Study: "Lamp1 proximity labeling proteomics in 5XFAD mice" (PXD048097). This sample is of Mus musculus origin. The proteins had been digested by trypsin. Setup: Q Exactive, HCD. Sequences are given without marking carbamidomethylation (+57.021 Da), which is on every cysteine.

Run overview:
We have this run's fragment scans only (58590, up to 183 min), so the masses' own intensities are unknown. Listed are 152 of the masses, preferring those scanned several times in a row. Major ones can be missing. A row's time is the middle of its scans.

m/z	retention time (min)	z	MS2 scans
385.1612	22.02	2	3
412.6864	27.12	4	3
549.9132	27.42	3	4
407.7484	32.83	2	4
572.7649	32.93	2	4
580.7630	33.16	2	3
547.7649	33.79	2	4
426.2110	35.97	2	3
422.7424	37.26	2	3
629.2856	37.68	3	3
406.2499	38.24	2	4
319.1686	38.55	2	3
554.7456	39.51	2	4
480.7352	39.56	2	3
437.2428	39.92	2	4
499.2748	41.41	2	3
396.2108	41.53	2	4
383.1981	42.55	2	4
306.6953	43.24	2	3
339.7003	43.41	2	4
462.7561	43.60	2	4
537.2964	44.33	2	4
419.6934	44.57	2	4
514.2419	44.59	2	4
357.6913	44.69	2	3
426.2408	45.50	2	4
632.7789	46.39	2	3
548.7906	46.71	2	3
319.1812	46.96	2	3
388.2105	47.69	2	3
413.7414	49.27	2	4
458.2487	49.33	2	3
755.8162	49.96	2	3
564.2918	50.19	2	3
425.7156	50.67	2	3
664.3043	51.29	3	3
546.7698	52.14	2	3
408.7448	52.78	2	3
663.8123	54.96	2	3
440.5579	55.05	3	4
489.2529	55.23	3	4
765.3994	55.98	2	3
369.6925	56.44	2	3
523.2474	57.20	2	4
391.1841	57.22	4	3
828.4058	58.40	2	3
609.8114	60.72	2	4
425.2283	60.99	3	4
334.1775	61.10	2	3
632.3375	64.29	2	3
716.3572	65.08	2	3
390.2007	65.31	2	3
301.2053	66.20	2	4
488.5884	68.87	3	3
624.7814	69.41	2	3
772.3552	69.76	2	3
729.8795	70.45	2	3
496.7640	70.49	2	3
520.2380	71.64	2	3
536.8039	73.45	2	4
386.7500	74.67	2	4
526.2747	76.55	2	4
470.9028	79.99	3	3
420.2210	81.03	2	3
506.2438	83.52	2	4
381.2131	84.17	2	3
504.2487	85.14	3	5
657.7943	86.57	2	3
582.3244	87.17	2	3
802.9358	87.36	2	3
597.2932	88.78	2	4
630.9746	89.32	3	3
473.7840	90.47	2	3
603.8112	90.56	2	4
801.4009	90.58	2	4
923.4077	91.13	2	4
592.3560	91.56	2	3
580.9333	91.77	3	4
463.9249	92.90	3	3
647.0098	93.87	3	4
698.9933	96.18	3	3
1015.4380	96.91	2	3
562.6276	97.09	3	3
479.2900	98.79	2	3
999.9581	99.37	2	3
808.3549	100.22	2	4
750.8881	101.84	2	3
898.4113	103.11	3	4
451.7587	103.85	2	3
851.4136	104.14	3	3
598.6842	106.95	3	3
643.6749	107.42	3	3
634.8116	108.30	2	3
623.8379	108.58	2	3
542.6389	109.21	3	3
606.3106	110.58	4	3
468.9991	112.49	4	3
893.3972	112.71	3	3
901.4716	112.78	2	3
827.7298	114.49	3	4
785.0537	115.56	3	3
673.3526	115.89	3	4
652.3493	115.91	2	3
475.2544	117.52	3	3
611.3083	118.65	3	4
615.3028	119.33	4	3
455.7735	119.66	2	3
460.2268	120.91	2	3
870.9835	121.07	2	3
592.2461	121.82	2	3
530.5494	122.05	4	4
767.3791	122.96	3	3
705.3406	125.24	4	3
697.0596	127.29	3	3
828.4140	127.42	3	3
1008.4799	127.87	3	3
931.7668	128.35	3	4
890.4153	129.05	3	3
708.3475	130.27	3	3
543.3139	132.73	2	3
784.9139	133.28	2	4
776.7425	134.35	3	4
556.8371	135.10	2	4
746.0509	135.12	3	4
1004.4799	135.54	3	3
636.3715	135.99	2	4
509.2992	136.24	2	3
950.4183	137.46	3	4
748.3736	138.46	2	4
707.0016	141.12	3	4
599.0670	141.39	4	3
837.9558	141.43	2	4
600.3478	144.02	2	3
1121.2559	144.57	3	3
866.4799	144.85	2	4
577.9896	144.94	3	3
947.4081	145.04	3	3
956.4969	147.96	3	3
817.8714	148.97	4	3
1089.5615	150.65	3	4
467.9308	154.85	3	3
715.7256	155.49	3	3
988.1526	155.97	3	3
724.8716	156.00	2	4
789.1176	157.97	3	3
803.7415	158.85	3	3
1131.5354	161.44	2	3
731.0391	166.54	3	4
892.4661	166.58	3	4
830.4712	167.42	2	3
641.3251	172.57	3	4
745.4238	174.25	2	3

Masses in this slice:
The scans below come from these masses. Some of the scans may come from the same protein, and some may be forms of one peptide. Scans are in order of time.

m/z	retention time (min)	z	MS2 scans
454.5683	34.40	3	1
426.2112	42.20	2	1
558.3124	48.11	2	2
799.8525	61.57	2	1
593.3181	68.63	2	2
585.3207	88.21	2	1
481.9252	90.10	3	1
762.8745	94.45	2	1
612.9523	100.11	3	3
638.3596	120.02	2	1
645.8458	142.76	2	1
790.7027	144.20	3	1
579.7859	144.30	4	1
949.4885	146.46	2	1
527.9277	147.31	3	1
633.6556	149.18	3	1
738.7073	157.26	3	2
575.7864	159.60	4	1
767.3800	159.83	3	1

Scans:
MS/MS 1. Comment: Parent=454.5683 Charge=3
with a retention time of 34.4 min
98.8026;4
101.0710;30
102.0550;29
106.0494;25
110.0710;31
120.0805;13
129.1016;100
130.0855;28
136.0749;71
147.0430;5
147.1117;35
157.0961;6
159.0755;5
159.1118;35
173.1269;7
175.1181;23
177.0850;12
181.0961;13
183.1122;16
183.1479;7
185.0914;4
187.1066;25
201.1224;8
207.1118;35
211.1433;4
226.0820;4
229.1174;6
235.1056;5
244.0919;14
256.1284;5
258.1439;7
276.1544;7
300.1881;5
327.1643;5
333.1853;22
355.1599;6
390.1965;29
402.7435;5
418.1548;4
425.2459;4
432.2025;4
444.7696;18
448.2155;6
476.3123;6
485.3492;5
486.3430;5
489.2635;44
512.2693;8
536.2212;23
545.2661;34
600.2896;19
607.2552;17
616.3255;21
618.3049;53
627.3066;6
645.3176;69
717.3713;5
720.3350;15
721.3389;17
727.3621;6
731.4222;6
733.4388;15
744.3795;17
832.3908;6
Candidates: no peptide assigned

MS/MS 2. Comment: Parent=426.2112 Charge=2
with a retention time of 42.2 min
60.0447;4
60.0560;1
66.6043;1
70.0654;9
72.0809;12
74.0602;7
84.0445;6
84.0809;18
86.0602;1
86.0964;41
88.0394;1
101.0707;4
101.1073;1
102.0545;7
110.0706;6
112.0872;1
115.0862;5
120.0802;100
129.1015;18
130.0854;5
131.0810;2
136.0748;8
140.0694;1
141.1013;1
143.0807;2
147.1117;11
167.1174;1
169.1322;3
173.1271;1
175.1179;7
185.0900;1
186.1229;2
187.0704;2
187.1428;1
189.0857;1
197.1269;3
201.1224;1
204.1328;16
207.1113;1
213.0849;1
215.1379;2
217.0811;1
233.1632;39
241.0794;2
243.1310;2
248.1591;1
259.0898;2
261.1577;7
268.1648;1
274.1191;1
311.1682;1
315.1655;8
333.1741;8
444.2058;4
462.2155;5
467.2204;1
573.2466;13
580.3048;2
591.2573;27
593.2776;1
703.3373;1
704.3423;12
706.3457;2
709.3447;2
Candidates: {"FLEEEGK": "high, 99%"}
Peak identities:
- 84.04: E-H2O immonium
- 84.08: K-NH3 immonium
- 86.10: L/I immonium
- 101.11: K immonium
- 102.05: E immonium
- 120.08: F immonium
- 129.10: y1-H2O
- 130.09: y1-NH3
- 147.11: y1
- 186.12: y2-H2O
- 187.07: int. EG
- 204.13: y2
- 215.14: int. LE-CO
- 233.16: a2
- 241.08: int. EE-H2O
- 243.13: int. LE
- 259.09: int. EE
- 261.16: b2
- 315.17: y3-H2O
- 333.17: y3
- 444.21: y4-H2O
- 462.22: y4
- 573.25: y5-H2O
- 591.26: y5
- 704.34: y6

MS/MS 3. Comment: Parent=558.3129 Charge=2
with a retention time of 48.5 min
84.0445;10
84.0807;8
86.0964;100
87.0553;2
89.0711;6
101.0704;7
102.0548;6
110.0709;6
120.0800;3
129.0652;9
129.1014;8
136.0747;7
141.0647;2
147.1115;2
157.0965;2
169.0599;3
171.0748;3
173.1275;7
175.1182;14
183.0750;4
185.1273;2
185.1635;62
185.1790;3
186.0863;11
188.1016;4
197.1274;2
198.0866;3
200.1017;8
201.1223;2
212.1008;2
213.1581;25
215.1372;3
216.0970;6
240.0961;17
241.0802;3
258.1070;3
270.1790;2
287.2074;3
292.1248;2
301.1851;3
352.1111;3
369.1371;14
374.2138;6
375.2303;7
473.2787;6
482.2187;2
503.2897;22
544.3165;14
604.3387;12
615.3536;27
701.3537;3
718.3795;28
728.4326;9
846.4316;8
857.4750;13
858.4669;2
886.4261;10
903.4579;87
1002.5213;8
Candidates: {"IVGQNTGASLR": "high, 99%"}
Peak identities:
- 84.04: Q-NH3 immonium
- 86.10: L/I immonium
- 87.06: N immonium
- 101.07: Q immonium
- 129.07: int. GA
- 129.10: int. VG-CO
- 157.10: int. VG
- 173.13: int. SL-CO
- 175.12: y1
- 185.16: a2
- 186.09: int. GQ
- 188.10: int. NT-CO
- 198.09: int. NT-H2O
- 201.12: int. SL
- 213.16: b2
- 216.10: int. NT
- 270.18: b3
- 375.23: y3
- 503.29: y5
- 604.34: y6
- 701.35: y7-NH3
- 718.38: y7
- 846.43: y8
- 886.43: y9-NH3
- 903.46: y9
- 1002.52: y10

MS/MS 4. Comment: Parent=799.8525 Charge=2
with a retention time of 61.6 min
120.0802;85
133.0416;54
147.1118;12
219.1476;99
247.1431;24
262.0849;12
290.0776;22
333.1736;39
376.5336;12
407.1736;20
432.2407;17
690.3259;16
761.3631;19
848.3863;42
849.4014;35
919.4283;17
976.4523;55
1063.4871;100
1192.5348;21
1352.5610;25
Candidates: {"VFCESGASAEEVADK": "high, 99%"}
Peak identities:
- 120.08: F immonium
- 133.04: C(cam) immonium
- 147.11: y1
- 219.15: a2
- 247.14: b2
- 262.08: int. CE-CO
- 290.08: int. CE
- 333.17: y3
- 407.17: b3
- 432.24: y4
- 690.33: y6
- 761.36: y7
- 848.39: y8
- 919.43: y9
- 976.45: y10
- 1063.49: y11
- 1192.53: y12
- 1352.56: y13

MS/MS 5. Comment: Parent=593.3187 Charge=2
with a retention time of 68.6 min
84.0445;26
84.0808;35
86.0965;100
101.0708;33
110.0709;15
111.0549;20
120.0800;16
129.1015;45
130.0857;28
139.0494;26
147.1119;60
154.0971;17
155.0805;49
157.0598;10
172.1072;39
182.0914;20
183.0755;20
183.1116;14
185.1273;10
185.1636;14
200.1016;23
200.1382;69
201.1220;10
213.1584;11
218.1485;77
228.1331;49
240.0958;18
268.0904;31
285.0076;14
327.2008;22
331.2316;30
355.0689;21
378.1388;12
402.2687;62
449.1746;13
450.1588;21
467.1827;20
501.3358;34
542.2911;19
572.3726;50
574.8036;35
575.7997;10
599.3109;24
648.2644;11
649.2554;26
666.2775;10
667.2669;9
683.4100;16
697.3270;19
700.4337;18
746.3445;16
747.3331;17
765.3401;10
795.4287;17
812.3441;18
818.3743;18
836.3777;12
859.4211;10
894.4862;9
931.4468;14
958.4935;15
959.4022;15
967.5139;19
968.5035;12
Candidates: {"NIVLM(ox)GPPGSGK": "high, 99%"}
Peak identities:
- 84.08: K-NH3 immonium
- 86.10: L/I immonium
- 129.10: y1-H2O
- 130.09: y1-NH3
- 147.11: y1
- 200.14: a2
- 228.13: b2
- 327.20: b3
- 542.29: y6
- 599.31: y7
- 746.34: y8
- 795.43: y9-CH4SO
- 859.42: y9
- 958.49: y10

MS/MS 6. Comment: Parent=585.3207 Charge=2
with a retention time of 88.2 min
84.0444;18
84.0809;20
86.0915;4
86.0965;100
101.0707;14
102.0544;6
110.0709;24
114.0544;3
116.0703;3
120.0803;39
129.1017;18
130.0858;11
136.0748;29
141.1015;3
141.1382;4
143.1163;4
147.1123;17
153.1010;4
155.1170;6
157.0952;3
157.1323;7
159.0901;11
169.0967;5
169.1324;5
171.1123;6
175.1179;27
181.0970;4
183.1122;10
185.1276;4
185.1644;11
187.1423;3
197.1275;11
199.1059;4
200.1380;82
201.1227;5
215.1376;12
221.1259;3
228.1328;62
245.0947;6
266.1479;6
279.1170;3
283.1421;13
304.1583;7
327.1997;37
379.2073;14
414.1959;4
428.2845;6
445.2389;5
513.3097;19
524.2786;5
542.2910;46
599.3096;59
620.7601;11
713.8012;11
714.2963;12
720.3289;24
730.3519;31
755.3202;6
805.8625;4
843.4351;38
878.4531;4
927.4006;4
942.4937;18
Compared with scan 5, this peptide measures about 16.00 Da lighter. Recurring here: that scan's b2, b3, y1, y6 and y7. Moved by the same mass: scan 5's y8 to 730.35, y9 to 843.44.
Candidates: {"NIVLMGPPGSGK": "high, 99%"}
Peak identities:
- 84.08: K-NH3 immonium
- 86.10: L/I immonium
- 129.10: y1-H2O
- 130.09: y1-NH3
- 147.11: y1
- 200.14: a2
- 228.13: b2
- 327.20: b3
- 445.24: y5
- 524.28: y6-H2O
- 542.29: y6
- 599.31: y7
- 730.35: y8
- 843.44: y9

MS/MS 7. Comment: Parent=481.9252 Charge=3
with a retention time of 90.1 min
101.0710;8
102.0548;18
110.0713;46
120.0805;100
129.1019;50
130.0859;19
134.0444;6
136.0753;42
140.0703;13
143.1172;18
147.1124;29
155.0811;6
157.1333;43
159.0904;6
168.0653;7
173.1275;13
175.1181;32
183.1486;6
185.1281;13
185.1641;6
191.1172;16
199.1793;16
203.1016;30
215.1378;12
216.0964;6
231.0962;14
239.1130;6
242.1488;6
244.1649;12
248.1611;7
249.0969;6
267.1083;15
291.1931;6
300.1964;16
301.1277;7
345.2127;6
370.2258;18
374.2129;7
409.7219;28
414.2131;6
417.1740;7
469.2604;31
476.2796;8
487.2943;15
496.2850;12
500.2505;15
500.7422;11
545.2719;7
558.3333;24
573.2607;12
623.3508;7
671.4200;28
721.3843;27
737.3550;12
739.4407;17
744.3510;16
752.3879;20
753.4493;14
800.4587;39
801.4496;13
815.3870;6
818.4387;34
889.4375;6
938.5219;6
Candidates: {"TELYHELALQAR": "high, 99%"}
Peak identities:
- 101.07: Q immonium
- 102.05: E immonium
- 110.07: H immonium
- 136.08: Y immonium
- 175.12: y1
- 203.10: a2
- 231.10: b2
- 374.21: y3
- 414.21: int. LYH
- 469.26: y8++
- 487.29: y4
- 558.33: y5
- 671.42: y6
- 800.46: y7

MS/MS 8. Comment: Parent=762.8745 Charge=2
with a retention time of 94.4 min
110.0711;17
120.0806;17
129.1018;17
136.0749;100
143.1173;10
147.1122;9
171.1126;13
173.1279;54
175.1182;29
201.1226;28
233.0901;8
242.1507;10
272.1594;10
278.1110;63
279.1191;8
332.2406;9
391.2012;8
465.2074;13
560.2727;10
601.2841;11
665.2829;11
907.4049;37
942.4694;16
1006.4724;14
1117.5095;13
Candidates: {"YNLQVLEAEGNM(ox)K": "high, 99%"}
Peak identities:
- 129.10: y1-H2O
- 136.07: Y immonium
- 147.11: y1
- 278.11: b2
- 391.20: b3
- 465.21: y4
- 601.28: b5-NH3
- 665.28: y6
- 907.40: y8
- 1006.47: y9
- 1117.51: y10-NH3

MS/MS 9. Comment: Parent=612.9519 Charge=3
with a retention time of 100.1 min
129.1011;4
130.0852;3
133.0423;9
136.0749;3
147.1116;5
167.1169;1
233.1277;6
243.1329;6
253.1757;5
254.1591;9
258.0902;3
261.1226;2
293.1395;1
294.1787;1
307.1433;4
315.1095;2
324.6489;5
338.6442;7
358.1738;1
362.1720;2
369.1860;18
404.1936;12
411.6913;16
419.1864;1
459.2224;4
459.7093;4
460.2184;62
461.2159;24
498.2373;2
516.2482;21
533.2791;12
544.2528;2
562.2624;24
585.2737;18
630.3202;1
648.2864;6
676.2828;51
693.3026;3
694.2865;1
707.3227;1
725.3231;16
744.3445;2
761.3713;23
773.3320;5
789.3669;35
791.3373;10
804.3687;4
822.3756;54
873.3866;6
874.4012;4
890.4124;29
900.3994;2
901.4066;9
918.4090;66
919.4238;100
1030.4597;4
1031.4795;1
Candidates: unassigned

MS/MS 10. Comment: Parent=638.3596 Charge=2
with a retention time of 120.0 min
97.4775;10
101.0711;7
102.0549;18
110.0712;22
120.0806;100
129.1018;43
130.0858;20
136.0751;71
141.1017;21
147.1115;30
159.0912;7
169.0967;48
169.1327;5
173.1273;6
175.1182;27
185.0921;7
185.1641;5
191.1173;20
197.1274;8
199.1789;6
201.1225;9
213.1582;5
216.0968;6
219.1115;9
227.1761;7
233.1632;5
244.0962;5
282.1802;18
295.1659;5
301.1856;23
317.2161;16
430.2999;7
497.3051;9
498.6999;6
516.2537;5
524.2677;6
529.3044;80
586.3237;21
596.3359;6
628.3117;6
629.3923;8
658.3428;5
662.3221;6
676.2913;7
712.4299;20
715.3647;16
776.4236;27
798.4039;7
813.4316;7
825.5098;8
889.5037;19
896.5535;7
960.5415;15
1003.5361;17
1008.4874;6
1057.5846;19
Candidates: {"FAPAIM(ox)QALGIK": "high, 99%"}
Peak identities:
- 101.07: Q immonium
- 120.08: F immonium
- 129.10: y1-H2O
- 130.09: y1-NH3
- 147.11: y1
- 191.12: a2
- 219.11: b2
- 282.18: int. PAI
- 317.22: y3
- 430.30: y4
- 497.31: y10-CH4SO++
- 529.30: y10++
- 629.39: y6
- 712.43: y7-CH4SO
- 776.42: y7
- 825.51: y8-CH4SO
- 889.50: y8
- 896.55: y9-CH4SO
- 960.54: y9
- 1057.58: y10

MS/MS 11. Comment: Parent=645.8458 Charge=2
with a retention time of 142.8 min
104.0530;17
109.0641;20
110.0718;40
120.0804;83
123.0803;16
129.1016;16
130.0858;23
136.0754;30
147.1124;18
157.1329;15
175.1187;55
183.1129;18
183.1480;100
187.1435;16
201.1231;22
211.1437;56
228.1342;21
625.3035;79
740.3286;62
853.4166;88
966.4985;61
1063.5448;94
Candidates: {"INPLLDWTYR": "high, 99%"}
Peak identities:
- 136.08: Y immonium
- 175.12: y1
- 183.15: int. PL-CO
- 211.14: int. PL
- 228.13: b2
- 625.30: y4
- 740.33: y5
- 853.42: y6
- 966.50: y7
- 1063.54: y8

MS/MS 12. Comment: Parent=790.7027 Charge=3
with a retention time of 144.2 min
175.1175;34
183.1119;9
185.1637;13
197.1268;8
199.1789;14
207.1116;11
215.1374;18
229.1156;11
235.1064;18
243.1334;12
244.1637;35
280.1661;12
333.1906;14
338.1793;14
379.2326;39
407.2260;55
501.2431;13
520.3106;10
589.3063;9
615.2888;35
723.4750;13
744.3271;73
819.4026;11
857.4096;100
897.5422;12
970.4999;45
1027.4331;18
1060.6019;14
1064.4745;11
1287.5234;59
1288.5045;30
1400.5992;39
Candidates: {"SSTGIDHAEEMELLLENYYR": "fairly high, 90%"}
Peak identities:
- 175.12: y1
- 215.14: int. EL-CO
- 229.12: int. ID
- 243.13: int. EL
- 338.18: y2
- 501.24: y3
- 615.29: y4
- 744.33: y5
- 857.41: y6
- 970.50: y7
- 1027.43: b10
- 1287.52: b12
- 1400.60: b13

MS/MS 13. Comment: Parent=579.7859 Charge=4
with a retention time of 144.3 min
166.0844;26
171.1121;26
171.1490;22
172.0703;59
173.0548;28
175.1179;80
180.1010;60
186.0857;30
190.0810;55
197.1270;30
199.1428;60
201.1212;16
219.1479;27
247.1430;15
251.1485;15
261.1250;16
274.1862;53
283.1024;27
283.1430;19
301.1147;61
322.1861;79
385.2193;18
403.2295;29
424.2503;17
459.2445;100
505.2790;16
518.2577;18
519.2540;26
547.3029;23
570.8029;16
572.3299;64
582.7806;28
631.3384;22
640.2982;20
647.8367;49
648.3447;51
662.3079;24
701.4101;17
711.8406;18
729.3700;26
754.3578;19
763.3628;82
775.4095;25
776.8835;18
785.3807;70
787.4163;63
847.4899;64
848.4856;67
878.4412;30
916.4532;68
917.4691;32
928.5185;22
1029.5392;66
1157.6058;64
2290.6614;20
Candidates: {"DGQLM(ox)ANLYHQLESQLHFR": "high, 99%"}
Peak identities:
- 173.05: b2
- 175.12: y1
- 283.10: b3-H2O
- 301.11: b3
- 322.19: y2
- 459.24: y3
- 570.80: y9-NH3++
- 572.33: y4
- 647.84: y10++
- 729.37: y11++
- 787.42: y6
- 878.44: y14++
- 916.45: y7
- 1029.54: y8
- 1157.61: y9

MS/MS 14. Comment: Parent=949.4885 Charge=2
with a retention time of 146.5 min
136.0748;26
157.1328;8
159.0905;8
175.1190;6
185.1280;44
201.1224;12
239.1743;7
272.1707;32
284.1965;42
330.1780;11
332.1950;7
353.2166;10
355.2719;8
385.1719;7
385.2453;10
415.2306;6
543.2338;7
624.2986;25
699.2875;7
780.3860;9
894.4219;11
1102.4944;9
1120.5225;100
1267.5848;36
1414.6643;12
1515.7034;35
Candidates: {"IAVVTFFPENGVSDFQK": "high, 99%"}
Peak identities:
- 157.13: a2
- 185.13: b2
- 201.12: int. VT
- 284.20: b3
- 624.30: y5
- 780.39: y7
- 894.42: y8
- 1120.52: y10
- 1267.58: y11
- 1414.66: y12
- 1515.70: y13

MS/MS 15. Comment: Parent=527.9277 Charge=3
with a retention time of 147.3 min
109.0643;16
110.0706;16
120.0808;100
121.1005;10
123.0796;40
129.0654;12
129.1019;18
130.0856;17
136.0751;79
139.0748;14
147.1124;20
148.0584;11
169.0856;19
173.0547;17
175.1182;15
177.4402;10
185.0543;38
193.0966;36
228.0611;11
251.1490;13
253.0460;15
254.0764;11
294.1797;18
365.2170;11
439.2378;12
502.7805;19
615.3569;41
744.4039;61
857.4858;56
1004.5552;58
Candidates: not identified

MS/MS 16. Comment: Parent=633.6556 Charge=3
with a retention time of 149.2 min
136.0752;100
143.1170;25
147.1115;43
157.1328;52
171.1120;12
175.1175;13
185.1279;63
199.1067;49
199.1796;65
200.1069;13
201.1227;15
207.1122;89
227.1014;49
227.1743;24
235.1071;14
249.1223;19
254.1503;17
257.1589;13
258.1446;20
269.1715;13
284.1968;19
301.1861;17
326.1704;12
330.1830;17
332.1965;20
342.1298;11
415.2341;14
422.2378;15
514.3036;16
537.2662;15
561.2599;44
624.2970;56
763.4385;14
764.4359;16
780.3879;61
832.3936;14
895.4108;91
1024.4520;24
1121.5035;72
Relative to scan 14, this peptide measures about 0.98 Da heavier. Shared peaks include scan 14's b2, b3, y5 and y7. Moved by the same mass: that scan's y8 to 895.41, y10 to 1121.50.
Candidates: {"IAVVTFFPEN(deam)GVSDFQK": "high, 99%"}
Peak identities:
- 143.12: int. AV-CO
- 147.11: y1
- 157.13: a2
- 171.11: int. AV
- 185.13: b2
- 199.11: int. PE-CO
- 201.12: int. VT
- 227.10: int. PE
- 249.12: int. TF
- 257.16: y2-H2O
- 258.14: y2-NH3
- 284.20: b3
- 342.13: int. PEN(deam)
- 422.24: y3
- 537.27: y4
- 561.26: y10++
- 624.30: y5
- 780.39: y7
- 895.41: y8
- 1024.45: y9
- 1121.50: y10

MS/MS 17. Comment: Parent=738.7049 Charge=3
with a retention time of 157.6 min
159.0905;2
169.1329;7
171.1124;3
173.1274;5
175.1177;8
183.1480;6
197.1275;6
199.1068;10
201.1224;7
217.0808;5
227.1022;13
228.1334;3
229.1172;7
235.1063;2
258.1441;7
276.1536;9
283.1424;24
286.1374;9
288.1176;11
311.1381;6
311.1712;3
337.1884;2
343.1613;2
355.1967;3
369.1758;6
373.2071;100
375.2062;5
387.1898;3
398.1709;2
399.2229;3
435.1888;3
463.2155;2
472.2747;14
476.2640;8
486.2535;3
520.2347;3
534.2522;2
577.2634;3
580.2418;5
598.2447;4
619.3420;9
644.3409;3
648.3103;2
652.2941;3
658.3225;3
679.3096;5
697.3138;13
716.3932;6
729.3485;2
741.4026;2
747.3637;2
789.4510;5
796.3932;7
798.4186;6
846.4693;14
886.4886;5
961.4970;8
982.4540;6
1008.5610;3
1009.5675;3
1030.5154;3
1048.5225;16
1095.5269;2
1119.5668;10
Candidates: {"YFSEAVVEGLASDGGLFVPEK": "high, 99%"}
Peak identities:
- 169.13: int. VP-CO
- 171.11: int. AV
- 197.13: int. VP
- 199.11: int. PE-CO
- 201.12: int. VE-CO
- 217.08: int. SE
- 227.10: int. PE
- 228.13: int. GGL
- 229.12: int. VE
- 235.11: int. FS
- 258.14: y2-H2O
- 276.15: y2
- 283.14: a2
- 286.14: int. VEG
- 288.12: int. SEA
- 311.14: b2
- 343.16: int. DGGL
- 355.20: y3-H2O
- 373.21: y3
- 398.17: b3
- 399.22: int. EAVV
- 435.19: int. FSEA
- 472.27: y4
- 580.24: b5-H2O
- 598.24: b5
- 619.34: y5
- 679.31: b6-H2O
- 697.31: b6
- 789.45: y7
- 796.39: b7
- 846.47: y8
- 961.50: y9
- 982.45: b9
- 1030.52: y10-H2O
- 1048.52: y10
- 1095.53: b10
- 1119.57: y11

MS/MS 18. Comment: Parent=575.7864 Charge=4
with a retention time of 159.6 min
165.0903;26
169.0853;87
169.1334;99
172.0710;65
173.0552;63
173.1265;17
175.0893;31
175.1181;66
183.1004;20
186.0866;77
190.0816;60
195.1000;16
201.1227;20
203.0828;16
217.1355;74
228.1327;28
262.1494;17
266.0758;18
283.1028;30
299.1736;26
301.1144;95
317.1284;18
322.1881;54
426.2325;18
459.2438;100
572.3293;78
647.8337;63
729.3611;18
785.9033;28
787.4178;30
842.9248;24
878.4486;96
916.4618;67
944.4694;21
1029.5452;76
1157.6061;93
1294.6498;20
Relative to scan 13, this peptide measures about 16.00 Da lighter. Shared peaks include scan 13's y4, y6, y7, y8, y9, y10++, y11++ and y14++.
Candidates: {"DGQLMANLYHQLESQLHFR": "high, 99%"}
Peak identities:
- 173.06: b2
- 175.09: int. MA-CO
- 175.12: y1
- 186.09: int. GQ
- 203.08: int. MA
- 228.13: int. NL
- 283.10: b3-H2O
- 301.11: b3
- 317.13: int. MAN
- 322.19: y2
- 459.24: y3
- 572.33: y4
- 647.83: y10++
- 729.36: y11++
- 785.90: y12++
- 787.42: y6
- 842.92: y13++
- 878.45: y14++
- 916.46: y7
- 1029.55: y8
- 1157.61: y9
- 1294.65: y10

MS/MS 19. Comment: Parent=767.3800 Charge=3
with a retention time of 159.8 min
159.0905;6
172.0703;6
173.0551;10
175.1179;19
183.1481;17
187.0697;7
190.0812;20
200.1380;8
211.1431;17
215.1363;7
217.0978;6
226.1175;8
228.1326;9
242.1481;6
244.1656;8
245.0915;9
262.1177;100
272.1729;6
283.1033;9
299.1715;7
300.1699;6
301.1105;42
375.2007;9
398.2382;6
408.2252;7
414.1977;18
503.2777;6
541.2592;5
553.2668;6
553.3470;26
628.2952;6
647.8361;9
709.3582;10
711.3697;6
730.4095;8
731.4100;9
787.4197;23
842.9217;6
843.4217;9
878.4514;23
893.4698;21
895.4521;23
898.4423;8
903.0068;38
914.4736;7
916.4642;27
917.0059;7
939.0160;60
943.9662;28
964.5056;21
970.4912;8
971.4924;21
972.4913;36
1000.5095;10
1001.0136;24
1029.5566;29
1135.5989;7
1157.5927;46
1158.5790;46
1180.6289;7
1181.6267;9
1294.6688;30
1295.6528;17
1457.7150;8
The same neutral mass as scan 18, at another charge and at about the same time. Shared peaks include scan 18's y6, y7, y8, y9, y10, y10++, y13++ and y14++.
Candidates: {"DGQLMANLYHQLESQLHFR": "high, 99%"}
Peak identities:
- 173.06: b2
- 175.12: y1
- 283.10: b3-H2O
- 299.17: int. GQL
- 301.11: b3
- 414.20: b4
- 647.84: y10++
- 787.42: y6
- 842.92: y13++
- 843.42: y13++ isotope
- 878.45: y14++
- 898.44: y7-H2O
- 916.46: y7
- 943.97: y15++
- 1000.51: y16++
- 1001.01: y16++ isotope
- 1029.56: y8
- 1157.59: y9
- 1294.67: y10
- 1457.72: y11

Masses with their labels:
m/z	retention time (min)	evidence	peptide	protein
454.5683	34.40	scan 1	no label	-
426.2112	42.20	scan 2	FLEEEGK	Thnsl1
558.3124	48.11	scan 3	IVGQNTGASLR	Thnsl1
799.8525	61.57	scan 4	VFCESGASAEEVADK	Thnsl1
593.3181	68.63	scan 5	NIVLM(ox)GPPGSGK	Thnsl1
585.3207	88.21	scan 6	NIVLMGPPGSGK	Thnsl1
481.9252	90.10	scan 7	TELYHELALQAR	Mrs2
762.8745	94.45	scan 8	YNLQVLEAEGNM(ox)K	Flad1
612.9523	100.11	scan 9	no label	-
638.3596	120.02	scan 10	FAPAIM(ox)QALGIK	Thnsl1
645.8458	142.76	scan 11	INPLLDWTYR	Flad1
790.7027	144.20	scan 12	SSTGIDHAEEMELLLENYYR	Mrs2
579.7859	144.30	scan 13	DGQLM(ox)ANLYHQLESQLHFR	Thnsl1
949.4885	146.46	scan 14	IAVVTFFPENGVSDFQK	Thnsl1
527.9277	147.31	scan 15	no label	-
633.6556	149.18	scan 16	IAVVTFFPEN(deam)GVSDFQK	Thnsl1
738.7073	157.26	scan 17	YFSEAVVEGLASDGGLFVPEK	Thnsl1
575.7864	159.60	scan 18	DGQLMANLYHQLESQLHFR	Thnsl1
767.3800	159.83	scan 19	DGQLMANLYHQLESQLHFR	Thnsl1

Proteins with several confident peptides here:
- Scans 2, 3, 4, 5, 6, 10, 13, 14, 16, 17, 18 and 19: 8 peptides of Threonine synthase-like 1 (Thnsl1, Q8BH55). These scans cover residues 57-68, 111-117, 173-183, 201-215, 250-270, 401-417, 583-601 and 671-682 of its 747 residues.
- Scans 7 and 12: 2 peptides of Magnesium transporter MRS2 homolog, mitochondrial (Mrs2, Q5NCE8). These scans cover residues 96-107 and 273-292 of its 434 residues.
- Scans 8 and 11: 2 peptides of FAD synthase (Flad1, Q8R123). These scans cover residues 361-373 and 419-428 of its 492 residues.